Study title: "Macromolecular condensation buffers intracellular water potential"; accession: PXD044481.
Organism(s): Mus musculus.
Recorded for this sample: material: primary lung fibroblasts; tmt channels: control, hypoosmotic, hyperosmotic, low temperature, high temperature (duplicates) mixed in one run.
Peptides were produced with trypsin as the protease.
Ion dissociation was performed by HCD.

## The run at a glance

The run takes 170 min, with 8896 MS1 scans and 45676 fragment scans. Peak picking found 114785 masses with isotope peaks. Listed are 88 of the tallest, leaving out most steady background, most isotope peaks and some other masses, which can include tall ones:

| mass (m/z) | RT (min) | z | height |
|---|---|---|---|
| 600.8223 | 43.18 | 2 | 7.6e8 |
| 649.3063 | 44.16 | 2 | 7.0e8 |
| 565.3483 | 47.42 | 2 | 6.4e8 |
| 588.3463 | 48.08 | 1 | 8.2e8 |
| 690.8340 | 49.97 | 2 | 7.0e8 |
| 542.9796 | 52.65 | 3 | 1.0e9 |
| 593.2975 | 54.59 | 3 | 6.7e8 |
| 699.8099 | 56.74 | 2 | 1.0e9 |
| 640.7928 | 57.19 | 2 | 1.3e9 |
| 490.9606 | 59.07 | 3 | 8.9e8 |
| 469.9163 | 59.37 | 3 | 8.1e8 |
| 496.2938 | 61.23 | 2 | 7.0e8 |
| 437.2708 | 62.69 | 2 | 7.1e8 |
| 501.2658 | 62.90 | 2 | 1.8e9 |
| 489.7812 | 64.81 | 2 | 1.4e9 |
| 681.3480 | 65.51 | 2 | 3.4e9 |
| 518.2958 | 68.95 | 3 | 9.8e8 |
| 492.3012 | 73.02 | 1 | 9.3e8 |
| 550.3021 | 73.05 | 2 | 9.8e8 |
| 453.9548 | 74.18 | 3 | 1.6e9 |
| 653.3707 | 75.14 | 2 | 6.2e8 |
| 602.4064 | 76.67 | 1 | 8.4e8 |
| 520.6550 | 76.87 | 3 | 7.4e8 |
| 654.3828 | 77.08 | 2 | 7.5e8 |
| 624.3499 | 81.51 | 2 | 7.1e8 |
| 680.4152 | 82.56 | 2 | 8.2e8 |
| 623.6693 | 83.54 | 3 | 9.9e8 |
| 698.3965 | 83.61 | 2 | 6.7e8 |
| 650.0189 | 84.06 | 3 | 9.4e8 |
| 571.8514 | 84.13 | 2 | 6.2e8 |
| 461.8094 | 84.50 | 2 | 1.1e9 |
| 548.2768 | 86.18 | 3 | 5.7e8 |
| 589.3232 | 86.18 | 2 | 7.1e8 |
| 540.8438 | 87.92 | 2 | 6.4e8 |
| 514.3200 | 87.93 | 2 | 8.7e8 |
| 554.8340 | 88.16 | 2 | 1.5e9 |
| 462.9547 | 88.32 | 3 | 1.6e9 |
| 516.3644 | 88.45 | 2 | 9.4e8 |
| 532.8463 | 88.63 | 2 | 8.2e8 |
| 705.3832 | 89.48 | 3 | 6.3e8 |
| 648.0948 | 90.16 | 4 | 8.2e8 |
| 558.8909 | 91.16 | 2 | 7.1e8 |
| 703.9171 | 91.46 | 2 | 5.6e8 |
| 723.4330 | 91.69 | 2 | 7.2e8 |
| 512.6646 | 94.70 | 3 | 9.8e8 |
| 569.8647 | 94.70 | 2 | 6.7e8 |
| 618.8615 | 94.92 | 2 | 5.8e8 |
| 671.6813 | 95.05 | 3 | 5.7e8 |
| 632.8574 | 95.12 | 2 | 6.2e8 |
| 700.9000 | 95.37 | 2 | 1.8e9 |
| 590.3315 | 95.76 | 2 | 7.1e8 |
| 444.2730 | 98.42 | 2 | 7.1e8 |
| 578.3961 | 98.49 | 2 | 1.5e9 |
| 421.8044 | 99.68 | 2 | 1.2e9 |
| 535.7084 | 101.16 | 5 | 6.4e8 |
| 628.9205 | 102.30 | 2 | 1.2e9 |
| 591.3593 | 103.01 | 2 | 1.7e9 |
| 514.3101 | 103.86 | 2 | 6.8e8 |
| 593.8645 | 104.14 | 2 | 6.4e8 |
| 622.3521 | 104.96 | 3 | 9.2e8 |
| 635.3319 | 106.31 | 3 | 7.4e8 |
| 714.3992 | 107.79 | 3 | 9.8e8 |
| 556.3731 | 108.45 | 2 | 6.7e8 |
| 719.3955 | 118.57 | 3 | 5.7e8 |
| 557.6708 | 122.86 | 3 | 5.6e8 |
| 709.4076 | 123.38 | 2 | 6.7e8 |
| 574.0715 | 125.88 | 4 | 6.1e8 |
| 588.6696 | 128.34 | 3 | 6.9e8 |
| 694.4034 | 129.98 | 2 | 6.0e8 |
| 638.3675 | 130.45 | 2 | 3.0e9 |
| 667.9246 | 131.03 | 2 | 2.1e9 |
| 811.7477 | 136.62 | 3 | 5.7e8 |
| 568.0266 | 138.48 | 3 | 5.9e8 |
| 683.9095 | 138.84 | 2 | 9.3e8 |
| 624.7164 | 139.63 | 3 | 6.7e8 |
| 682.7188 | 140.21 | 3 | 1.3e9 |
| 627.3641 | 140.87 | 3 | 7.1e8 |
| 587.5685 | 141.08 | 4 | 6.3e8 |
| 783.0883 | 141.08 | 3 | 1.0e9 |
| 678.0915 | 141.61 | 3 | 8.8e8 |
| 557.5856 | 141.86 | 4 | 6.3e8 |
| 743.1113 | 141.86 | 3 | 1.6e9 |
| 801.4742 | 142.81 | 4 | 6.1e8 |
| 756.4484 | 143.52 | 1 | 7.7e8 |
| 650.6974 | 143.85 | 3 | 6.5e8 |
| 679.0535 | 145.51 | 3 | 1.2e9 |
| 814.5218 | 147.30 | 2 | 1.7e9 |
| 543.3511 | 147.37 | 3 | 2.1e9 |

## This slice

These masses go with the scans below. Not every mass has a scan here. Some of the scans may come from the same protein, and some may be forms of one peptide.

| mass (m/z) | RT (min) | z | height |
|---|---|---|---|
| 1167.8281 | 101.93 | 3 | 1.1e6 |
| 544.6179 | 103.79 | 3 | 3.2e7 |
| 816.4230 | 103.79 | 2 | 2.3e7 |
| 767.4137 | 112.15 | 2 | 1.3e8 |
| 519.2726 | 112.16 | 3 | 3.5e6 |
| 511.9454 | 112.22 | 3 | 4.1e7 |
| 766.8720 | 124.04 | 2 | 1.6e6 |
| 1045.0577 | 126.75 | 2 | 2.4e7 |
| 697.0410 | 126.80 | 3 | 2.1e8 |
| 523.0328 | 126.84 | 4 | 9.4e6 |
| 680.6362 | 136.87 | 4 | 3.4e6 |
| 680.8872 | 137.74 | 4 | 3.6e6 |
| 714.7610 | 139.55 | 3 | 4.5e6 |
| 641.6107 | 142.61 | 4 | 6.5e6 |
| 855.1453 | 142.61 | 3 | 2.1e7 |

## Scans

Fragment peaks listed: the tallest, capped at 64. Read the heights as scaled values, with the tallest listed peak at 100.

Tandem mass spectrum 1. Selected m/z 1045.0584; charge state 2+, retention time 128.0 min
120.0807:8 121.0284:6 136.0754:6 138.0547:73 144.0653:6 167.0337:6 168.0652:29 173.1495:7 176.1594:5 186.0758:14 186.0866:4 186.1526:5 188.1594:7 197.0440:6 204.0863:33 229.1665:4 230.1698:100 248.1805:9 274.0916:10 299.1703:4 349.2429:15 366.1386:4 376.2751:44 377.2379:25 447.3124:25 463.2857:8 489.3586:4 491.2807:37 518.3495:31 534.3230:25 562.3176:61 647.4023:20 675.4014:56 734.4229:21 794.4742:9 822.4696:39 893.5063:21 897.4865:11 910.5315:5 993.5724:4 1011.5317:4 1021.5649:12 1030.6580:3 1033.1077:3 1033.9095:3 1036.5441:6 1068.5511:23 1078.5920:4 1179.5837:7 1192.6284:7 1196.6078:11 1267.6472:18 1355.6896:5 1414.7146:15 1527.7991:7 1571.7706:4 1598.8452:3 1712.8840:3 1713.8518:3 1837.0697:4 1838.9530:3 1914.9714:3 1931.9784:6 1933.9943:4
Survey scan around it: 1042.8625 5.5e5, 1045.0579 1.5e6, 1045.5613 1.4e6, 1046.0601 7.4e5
Peak annotations:
mz,ion
120.0807,F immonium
136.0754,Y immonium
186.0866,internal NA
230.1698,tag ion
299.1703,internal NAL
349.2429,a(1)
376.2751,y(1)
377.2379,b(1)
447.3124,y(2)
463.2857,a(2)
491.2807,b(2)
518.3495,y(3)
534.3230,a(3)
562.3176,b(3)
647.4023,a(4)
675.4014,b(4)
734.4229,y(5)
794.4742,a(5)
822.4696,b(5)
893.5063,b(6)
897.4865,y(6)
993.5724,a(7)
1011.5317,y(7)
1021.5649,b(7)
1036.5441,prec-17^2
1068.5511,y(8)
1078.5920,b(8)
1179.5837,y(9)-17
1192.6284,b(9)
1196.6078,y(9)
1267.6472,y(10)
1355.6896,b(10)
1414.7146,y(11)
1527.7991,y(12)
1571.7706,b(12)
1598.8452,y(13)
1712.8840,y(14)
1713.8518,b(14)
Leading candidate: (tmt)-FNALFAQGNYSEAAK(tmt) 0.99
From: Clathrin heavy chain 1 (Cltc, Q68FD5)

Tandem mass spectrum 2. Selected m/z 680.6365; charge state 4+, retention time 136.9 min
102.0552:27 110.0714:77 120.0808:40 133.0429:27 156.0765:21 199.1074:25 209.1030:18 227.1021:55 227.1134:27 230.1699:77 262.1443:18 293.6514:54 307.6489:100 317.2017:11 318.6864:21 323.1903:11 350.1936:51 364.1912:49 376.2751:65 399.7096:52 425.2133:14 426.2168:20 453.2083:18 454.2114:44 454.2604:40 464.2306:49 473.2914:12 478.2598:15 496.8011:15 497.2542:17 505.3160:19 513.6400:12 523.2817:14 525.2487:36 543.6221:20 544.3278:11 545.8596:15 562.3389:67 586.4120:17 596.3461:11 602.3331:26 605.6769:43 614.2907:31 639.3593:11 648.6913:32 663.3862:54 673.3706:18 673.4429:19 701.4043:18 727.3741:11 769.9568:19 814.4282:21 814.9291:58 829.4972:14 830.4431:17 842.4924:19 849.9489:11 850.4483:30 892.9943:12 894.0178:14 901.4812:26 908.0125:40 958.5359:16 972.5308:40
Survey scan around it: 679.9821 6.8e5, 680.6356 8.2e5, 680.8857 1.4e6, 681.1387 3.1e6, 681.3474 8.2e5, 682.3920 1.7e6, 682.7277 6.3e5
Peak annotations:
mz,ion
102.0552,E immonium
120.0808,F immonium
230.1699,tag ion
323.1903,y(4)-18^2
376.2751,y(1)
505.3160,y(2)
513.6400,b(9)^3
544.3278,y(3)-18
545.8596,b(5)^2
562.3389,y(3)
605.6769,b(11)^3
648.6913,b(12)^3
663.3862,y(4)
769.9568,b(9)^2
908.0125,b(11)^2
972.5308,b(12)^2
Leading candidate: (tmt)-RFSLK(tmt)PYTSFEELTGEK(tmt) 0.99
From: Prostaglandin G/H synthase 2 (Ptgs2, Q05769)

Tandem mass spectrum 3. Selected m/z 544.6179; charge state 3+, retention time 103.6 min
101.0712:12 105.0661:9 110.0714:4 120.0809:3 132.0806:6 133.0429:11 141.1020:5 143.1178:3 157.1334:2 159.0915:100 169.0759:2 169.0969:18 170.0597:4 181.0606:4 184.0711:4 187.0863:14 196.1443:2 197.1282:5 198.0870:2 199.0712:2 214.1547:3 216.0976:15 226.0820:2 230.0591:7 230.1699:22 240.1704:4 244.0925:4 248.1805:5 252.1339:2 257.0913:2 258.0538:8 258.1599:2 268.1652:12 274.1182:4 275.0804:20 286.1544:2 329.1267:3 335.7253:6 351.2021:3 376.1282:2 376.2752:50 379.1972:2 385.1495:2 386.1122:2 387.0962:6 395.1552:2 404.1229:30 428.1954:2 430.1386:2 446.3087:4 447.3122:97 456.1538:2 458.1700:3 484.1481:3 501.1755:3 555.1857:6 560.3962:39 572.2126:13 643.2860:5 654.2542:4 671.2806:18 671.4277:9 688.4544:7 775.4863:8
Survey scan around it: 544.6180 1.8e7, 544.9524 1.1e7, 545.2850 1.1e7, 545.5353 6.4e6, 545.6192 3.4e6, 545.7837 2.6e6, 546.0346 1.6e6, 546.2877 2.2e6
Peak annotations:
mz,ion
101.0712,Q immonium
133.0429,a(1)
141.1020,internal PA-28
159.0915,W immonium
169.0969,internal PA
198.0870,internal SQ-18
216.0976,internal SQ
226.0820,internal NE-18
230.1699,tag ion
244.0925,internal NE
258.0538,b(2)-17
258.1599,internal VW-28
268.1652,internal PAV
274.1182,internal WS
275.0804,b(2)
286.1544,internal VW
376.1282,a(3)
376.2752,y(1)
386.1122,b(3)-18
387.0962,b(3)-17
404.1229,b(3)
447.3122,y(2)
484.1481,b(4)-17
501.1755,b(4)
555.1857,b(5)-17
560.3962,y(3)
572.2126,b(5)
643.2860,a(6)
654.2542,b(6)-17
671.2806,b(6)
671.4277,y(4)-17
688.4544,y(4)
775.4863,y(5)
Leading candidate: C(cam)NEPAVWSQLAK(tmt) 0.99
From: Clathrin heavy chain 1 (Cltc, Q68FD5)

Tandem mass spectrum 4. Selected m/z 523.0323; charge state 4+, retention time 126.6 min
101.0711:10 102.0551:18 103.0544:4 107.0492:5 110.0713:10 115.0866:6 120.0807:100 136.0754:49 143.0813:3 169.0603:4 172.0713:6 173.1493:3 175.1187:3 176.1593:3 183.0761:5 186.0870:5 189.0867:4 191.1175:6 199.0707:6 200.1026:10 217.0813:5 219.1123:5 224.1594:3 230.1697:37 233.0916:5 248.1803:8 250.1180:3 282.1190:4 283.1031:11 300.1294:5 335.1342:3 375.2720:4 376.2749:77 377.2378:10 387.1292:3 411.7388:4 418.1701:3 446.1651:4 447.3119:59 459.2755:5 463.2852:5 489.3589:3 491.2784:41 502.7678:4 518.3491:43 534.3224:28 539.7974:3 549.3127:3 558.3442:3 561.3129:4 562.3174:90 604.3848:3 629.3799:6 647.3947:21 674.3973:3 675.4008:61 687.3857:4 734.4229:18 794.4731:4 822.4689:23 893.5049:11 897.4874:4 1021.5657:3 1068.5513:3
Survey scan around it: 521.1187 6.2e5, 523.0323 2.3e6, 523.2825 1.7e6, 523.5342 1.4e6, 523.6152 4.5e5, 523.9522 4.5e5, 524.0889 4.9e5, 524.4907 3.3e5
The same neutral mass as scan 1, in a different charge state. Shared peaks include scan 1's b(6), b(7), y(1), y(2), y(3), y(5), y(6) and y(8).
Peak annotations:
mz,ion
101.0711,Q immonium
102.0551,E immonium
115.0866,internal AA-28
120.0807,F immonium
136.0754,Y immonium
143.0813,internal AA
172.0713,internal GN
186.0870,internal NA
189.0867,internal SE-28
191.1175,internal FA-28
199.0707,internal SE-18
200.1026,internal AQ
217.0813,internal SE
219.1123,internal FA
224.1594,y(2)^2
230.1697,tag ion
300.1294,internal QGN
335.1342,internal GNY
376.2749,y(1)
377.2378,b(1)
447.3119,y(2)
463.2852,a(2)
491.2784,b(2)
518.3491,y(3)
534.3224,a(3)
562.3174,b(3)
629.3799,y(4)-18
647.3947,y(4)
675.4008,b(4)
734.4229,y(5)
794.4731,a(5)
822.4689,b(5)
893.5049,b(6)
897.4874,y(6)
1021.5657,b(7)
1068.5513,y(8)
Leading candidate: (tmt)-FNALFAQGNYSEAAK(tmt) 0.99
From: Clathrin heavy chain 1 (Cltc, Q68FD5)

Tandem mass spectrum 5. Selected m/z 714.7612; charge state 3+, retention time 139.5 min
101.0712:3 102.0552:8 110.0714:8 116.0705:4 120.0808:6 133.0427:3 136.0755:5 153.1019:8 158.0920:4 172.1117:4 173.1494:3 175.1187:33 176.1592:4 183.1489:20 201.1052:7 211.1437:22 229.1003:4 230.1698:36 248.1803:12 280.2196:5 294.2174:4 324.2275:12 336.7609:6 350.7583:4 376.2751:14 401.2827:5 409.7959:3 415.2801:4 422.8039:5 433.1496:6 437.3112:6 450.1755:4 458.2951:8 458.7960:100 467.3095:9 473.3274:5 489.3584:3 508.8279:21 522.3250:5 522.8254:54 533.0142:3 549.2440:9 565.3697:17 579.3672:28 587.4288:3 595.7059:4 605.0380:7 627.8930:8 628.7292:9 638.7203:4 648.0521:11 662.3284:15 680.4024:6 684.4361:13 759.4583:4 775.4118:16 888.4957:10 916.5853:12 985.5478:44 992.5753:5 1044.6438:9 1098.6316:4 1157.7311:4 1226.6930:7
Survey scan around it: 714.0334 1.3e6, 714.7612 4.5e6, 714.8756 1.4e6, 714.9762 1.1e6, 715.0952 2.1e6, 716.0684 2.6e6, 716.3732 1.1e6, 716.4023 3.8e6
Peak annotations:
mz,ion
101.0712,Q immonium
133.0427,C(cam) immonium
158.0920,y(1)-17
175.1187,y(1)
183.1489,internal LP-28
211.1437,internal LP
230.1698,tag ion
294.2174,b(1)^2
324.2275,internal LPL
350.7583,b(2)^2
401.2827,b(3)^2
433.1496,y(3)-17
437.3112,internal LPLI
450.1755,y(3)
458.7960,b(4)^2
522.8254,b(5)^2
549.2440,y(4)
579.3672,b(6)^2
587.4288,b(1)
627.8930,b(7)^2
662.3284,y(5)
684.4361,b(8)^2
775.4118,y(6)
888.4957,y(7)
916.5853,b(4)
985.5478,y(8)
1044.6438,b(5)
1098.6316,y(9)
1157.7311,b(6)
1226.6930,y(10)
Leading candidate: (tmt)-K(tmt)LTDQLPLIIVC(cam)DR 0.99
From: Clathrin heavy chain 1 (Cltc, Q68FD5)

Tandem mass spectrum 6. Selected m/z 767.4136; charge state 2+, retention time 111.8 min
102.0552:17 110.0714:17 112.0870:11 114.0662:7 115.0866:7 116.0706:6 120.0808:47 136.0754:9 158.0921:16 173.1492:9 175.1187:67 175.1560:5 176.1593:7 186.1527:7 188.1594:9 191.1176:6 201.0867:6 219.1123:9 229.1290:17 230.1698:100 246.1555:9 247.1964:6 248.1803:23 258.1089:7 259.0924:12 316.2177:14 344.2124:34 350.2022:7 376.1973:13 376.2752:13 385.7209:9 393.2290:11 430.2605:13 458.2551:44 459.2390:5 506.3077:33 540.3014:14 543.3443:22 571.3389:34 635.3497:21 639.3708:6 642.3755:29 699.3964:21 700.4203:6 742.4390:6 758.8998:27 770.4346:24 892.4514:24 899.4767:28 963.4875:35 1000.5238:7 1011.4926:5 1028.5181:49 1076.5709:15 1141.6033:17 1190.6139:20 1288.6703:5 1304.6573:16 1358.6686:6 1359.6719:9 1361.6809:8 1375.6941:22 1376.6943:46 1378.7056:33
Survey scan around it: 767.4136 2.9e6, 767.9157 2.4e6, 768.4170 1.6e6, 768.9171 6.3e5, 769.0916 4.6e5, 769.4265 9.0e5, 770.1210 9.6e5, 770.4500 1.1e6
Peak annotations:
mz,ion
102.0552,E immonium
112.0870,R-17 immonium
120.0808,F immonium
158.0921,y(1)-17
175.1187,y(1)
191.1176,internal FA-28
201.0867,internal AE
219.1123,internal FA
229.1290,y(2)-17
230.1698,tag ion
246.1555,y(2)
258.1089,internal GAE
259.0924,internal EE
316.2177,a(1)
344.2124,b(1)
376.1973,y(3)-17
430.2605,a(2)
458.2551,b(2)
506.3077,y(4)
543.3443,a(3)
571.3389,b(3)
635.3497,y(5)
642.3755,b(4)
699.3964,b(5)
742.4390,a(6)
758.8998,prec-17^2
770.4346,b(6)
892.4514,y(8)
899.4767,b(7)
963.4875,y(9)
1000.5238,a(8)
1011.4926,b(8)-17
1028.5181,b(8)
1076.5709,y(10)
1141.6033,b(9)
1190.6139,y(11)
1288.6703,b(10)
Leading candidate: (tmt)-NNLAGAEELFAR 0.99
From: Clathrin heavy chain 1 (Cltc, Q68FD5)

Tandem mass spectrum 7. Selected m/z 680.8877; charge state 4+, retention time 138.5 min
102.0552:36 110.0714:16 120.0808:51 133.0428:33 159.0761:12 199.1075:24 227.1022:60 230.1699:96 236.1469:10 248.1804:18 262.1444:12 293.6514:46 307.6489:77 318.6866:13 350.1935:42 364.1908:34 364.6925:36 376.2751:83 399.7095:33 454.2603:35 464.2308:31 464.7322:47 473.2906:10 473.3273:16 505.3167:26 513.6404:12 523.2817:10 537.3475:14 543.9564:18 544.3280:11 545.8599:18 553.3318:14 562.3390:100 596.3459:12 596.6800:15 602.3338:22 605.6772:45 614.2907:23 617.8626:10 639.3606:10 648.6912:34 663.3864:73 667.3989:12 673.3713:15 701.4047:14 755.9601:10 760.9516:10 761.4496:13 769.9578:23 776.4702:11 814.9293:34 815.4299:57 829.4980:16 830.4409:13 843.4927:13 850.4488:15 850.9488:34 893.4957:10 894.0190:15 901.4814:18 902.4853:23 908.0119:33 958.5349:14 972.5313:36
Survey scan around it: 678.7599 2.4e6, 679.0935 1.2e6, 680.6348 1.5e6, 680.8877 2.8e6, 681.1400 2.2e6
Peak annotations:
mz,ion
102.0552,E immonium
120.0808,F immonium
230.1699,tag ion
376.2751,y(1)
505.3167,y(2)
513.6404,b(9)^3
537.3475,b(5)-17^2
544.3280,y(3)-18
545.8599,b(5)^2
562.3390,y(3)
605.6772,b(11)^3
648.6912,b(12)^3
663.3864,y(4)
667.3989,b(7)-17^2
760.9516,b(9)-18^2
761.4496,b(9)-17^2
769.9578,b(9)^2
776.4702,y(5)
843.4927,b(10)^2
908.0119,b(11)^2
972.5313,b(12)^2
Leading candidate: (tmt)-RFSLK(tmt)PYTSFEELTGEK(tmt) selected as M+1 0.99
From: Prostaglandin G/H synthase 2 (Ptgs2, Q05769)

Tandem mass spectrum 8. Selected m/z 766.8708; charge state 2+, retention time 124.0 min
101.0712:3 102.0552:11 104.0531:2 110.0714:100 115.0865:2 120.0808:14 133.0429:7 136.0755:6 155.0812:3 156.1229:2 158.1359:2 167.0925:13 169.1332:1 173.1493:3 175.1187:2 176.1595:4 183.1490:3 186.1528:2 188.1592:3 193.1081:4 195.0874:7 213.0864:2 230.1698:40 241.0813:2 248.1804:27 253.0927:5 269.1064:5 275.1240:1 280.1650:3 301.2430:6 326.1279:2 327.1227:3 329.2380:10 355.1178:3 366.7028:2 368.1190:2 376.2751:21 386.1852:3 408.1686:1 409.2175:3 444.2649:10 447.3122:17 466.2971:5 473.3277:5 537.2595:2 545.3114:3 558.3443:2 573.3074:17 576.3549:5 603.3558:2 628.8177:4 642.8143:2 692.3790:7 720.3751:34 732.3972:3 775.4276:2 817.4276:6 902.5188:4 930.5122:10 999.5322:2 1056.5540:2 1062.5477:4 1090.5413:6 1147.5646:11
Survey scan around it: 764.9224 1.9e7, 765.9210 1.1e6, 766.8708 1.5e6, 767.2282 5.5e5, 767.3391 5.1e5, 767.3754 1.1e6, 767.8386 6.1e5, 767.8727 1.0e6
Peak annotations:
mz,ion
102.0552,E immonium
104.0531,M immonium
110.0714,H immonium
120.0808,F immonium
133.0429,C(cam) immonium
167.0925,internal GH-28
195.0874,internal GH
230.1698,tag ion
269.1064,internal HM
301.2430,a(1)
326.1279,internal GHM
329.2380,b(1)
355.1178,internal C(cam)GH
386.1852,y(3)
444.2649,b(2)
545.3114,a(3)
573.3074,b(3)
642.8143,b(9)^2
692.3790,a(4)
720.3751,b(4)
817.4276,b(5)
902.5188,a(6)
930.5122,b(6)
1062.5477,a(7)
1090.5413,b(7)
1147.5646,b(8)
Leading candidate: (tmt)-VDEFPLC(cam)GHMV 0.99
From: Large ribosomal subunit protein uL16 (Rpl10, Q6ZWV3) (or a close relative)

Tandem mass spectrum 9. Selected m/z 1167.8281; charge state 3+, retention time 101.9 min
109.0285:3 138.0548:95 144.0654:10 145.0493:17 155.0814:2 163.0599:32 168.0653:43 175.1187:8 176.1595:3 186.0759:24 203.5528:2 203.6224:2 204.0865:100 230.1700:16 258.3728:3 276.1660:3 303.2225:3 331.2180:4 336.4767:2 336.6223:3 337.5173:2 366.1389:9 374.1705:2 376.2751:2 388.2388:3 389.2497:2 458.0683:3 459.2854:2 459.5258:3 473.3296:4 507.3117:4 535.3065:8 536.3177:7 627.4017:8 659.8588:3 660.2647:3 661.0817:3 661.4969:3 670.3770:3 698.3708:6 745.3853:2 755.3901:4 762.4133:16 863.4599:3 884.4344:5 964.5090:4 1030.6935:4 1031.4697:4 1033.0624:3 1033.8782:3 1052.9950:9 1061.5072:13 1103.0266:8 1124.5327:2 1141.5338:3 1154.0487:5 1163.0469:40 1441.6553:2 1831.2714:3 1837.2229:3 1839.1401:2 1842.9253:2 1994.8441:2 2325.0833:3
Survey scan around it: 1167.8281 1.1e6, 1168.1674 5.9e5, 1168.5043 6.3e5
Peak annotations:
mz,ion
138.0548,ox HexNAc fragment
144.0654,ox HexNAc fragment
168.0653,ox HexNAc-2H2O
175.1187,y(1)
186.0759,ox HexNAc-H2O
204.0865,ox HexNAc
230.1700,tag ion
276.1660,y(2)
303.2225,a(1)
331.2180,b(1)
366.1389,ox HexHexNAc
374.1705,internal PEF
388.2388,b(2)
389.2497,y(3)
507.3117,a(3)
535.3065,b(3)
536.3177,y(4)
670.3770,a(4)
698.3708,b(4)
745.3853,y(6)-17
755.3901,b(5)
762.4133,y(6)
863.4599,y(7)
884.4344,b(6)
964.5090,y(8)
1061.5072,Y0^2
1124.5327,y(9)
1163.0469,Y1^2
2325.0833,Y1
Leading candidate: (tmt)-TGFYGEN(HexNAc2Hex6)C(cam)TTPEFLTR selected as M+1 0.90
From: Prostaglandin G/H synthase 2 (Ptgs2, Q05769)

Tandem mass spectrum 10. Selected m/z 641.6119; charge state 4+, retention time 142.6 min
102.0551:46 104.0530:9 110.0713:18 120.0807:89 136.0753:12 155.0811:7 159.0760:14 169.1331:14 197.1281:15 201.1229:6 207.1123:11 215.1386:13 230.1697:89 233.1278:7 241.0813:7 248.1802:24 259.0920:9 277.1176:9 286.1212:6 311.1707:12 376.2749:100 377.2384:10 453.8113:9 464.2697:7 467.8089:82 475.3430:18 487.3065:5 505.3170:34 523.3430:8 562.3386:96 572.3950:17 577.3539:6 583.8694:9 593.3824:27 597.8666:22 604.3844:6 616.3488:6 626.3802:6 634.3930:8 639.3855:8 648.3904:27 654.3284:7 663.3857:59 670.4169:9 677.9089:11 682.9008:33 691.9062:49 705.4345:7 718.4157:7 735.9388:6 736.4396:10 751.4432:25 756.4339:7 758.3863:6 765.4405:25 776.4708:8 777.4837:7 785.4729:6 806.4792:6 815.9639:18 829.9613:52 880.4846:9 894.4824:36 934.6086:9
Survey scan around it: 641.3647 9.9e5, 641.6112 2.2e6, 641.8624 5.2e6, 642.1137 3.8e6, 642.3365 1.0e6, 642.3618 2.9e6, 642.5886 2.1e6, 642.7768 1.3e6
Against scan 2, this peptide measures about 156.10 Da lighter. Shared peaks include that scan's y(1), y(2), y(3) and y(4). Shifted by that mass, divided by the ion's charge: that scan's b(5)^2 to 467.8089 (b(4)^2 here), b(9)^2 to 691.9062 (b(8)^2 here), b(11)^2 to 829.9613 (b(10)^2 here), b(12)^2 to 894.4824 (b(11)^2 here).
Peak annotations:
mz,ion
102.0551,E immonium
120.0807,F immonium
136.0753,Y immonium
159.0760,internal TG
197.1281,internal LT-18
201.1229,internal SL
215.1386,internal LT
230.1697,tag ion
241.0813,internal EE-18
259.0920,internal EE
277.1176,internal FE
376.2749,y(1)
377.2384,b(1)
464.2697,b(2)
467.8089,b(4)^2
487.3065,y(2)-18
505.3170,y(2)
562.3386,y(3)
577.3539,b(3)
597.8666,b(6)^2
639.3855,b(7)-18^2
648.3904,b(7)^2
663.3857,y(4)
682.9008,b(8)-18^2
691.9062,b(8)^2
756.4339,b(9)-18^2
765.4405,b(9)^2
776.4708,y(5)
829.9613,b(10)^2
894.4824,b(11)^2
934.6086,b(4)
Leading candidate: (tmt)-FSLK(tmt)PYTSFEELTGEK(tmt) 0.99
From: Prostaglandin G/H synthase 2 (Ptgs2, Q05769)

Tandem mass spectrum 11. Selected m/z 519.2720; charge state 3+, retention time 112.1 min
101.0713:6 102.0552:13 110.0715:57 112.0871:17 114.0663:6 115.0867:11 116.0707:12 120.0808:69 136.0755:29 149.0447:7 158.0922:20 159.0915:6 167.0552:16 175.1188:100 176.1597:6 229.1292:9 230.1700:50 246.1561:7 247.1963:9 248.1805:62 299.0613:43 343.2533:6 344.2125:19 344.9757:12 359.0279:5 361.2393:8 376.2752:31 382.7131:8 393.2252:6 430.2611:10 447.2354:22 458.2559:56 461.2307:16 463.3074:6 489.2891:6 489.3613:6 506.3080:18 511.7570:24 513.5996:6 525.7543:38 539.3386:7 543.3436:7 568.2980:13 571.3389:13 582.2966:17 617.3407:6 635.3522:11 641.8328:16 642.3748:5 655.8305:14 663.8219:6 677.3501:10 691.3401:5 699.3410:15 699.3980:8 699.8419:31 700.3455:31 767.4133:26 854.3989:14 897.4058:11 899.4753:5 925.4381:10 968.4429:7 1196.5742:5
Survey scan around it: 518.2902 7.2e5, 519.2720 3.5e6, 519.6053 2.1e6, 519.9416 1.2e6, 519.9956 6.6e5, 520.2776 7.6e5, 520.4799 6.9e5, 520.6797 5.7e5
Relative to scan 6, the neutral mass is about 21.98 Da heavier. Recurring here: scan 6's b(2), b(3), b(4), b(5), y(1), y(2), y(4) and y(5).
Peak annotations:
mz,ion
102.0552,E immonium
112.0871,R-17 immonium
120.0808,F immonium
158.0922,y(1)-17
175.1188,y(1)
229.1292,y(2)-17
230.1700,tag ion
246.1561,y(2)
344.2125,b(1)
393.2252,y(3)
430.2611,a(2)
458.2559,b(2)
506.3080,y(4)
513.5996,prec-17^3
543.3436,a(3)
571.3389,b(3)
617.3407,y(5)-18
635.3522,y(5)
642.3748,b(4)
699.3980,b(5)
897.4058,y(8)-17
968.4429,y(9)-17
Leading candidate: (tmt)-NNLAGAEELFAR and a sodium ion in place of a proton (+21.982 Da), position not fixed by the fragments 0.90
From: Clathrin heavy chain 1 (Cltc, Q68FD5)

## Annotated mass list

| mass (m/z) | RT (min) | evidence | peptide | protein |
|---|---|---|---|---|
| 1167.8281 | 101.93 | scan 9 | (tmt)-TGFYGEN(HexNAc2Hex6)C(cam)TTPEFLTR selected as M+1 | Ptgs2 |
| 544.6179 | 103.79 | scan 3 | C(cam)NEPAVWSQLAK(tmt) | Cltc |
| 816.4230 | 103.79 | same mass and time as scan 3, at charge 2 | C(cam)NEPAVWSQLAK(tmt) | Cltc |
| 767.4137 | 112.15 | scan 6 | (tmt)-NNLAGAEELFAR | Cltc |
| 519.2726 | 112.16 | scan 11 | (tmt)-NNLAGAEELFAR and a sodium ion in place of a proton (+21.982 Da), position not fixed by the fragments | Cltc |
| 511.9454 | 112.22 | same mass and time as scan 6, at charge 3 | (tmt)-NNLAGAEELFAR | Cltc |
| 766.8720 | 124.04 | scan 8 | (tmt)-VDEFPLC(cam)GHMV | Rpl10 (or a close relative) |
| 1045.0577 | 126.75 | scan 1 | (tmt)-FNALFAQGNYSEAAK(tmt) | Cltc |
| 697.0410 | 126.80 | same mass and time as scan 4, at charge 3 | (tmt)-FNALFAQGNYSEAAK(tmt) | Cltc |
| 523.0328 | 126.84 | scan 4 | (tmt)-FNALFAQGNYSEAAK(tmt) | Cltc |
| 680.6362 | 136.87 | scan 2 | (tmt)-RFSLK(tmt)PYTSFEELTGEK(tmt) | Ptgs2 |
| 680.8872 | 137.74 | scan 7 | (tmt)-RFSLK(tmt)PYTSFEELTGEK(tmt) selected as M+1 | Ptgs2 |
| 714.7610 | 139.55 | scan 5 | (tmt)-K(tmt)LTDQLPLIIVC(cam)DR | Cltc |
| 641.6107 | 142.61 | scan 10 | (tmt)-FSLK(tmt)PYTSFEELTGEK(tmt) | Ptgs2 |
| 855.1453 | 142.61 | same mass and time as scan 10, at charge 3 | (tmt)-FSLK(tmt)PYTSFEELTGEK(tmt) | Ptgs2 |

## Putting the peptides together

- Scans 1, 3, 4, 5, 6 and 11: 4 peptides of Clathrin heavy chain 1 (Cltc, Q68FD5). These scans cover residues 355-366, 368-382, 767-780 and 1102-1113 of its 1675 residues.
- Scans 2, 7, 9 and 10: 3 peptides of Prostaglandin G/H synthase 2 (Ptgs2, Q05769). These scans cover residues 47-62 and 455-471 of its 604 residues.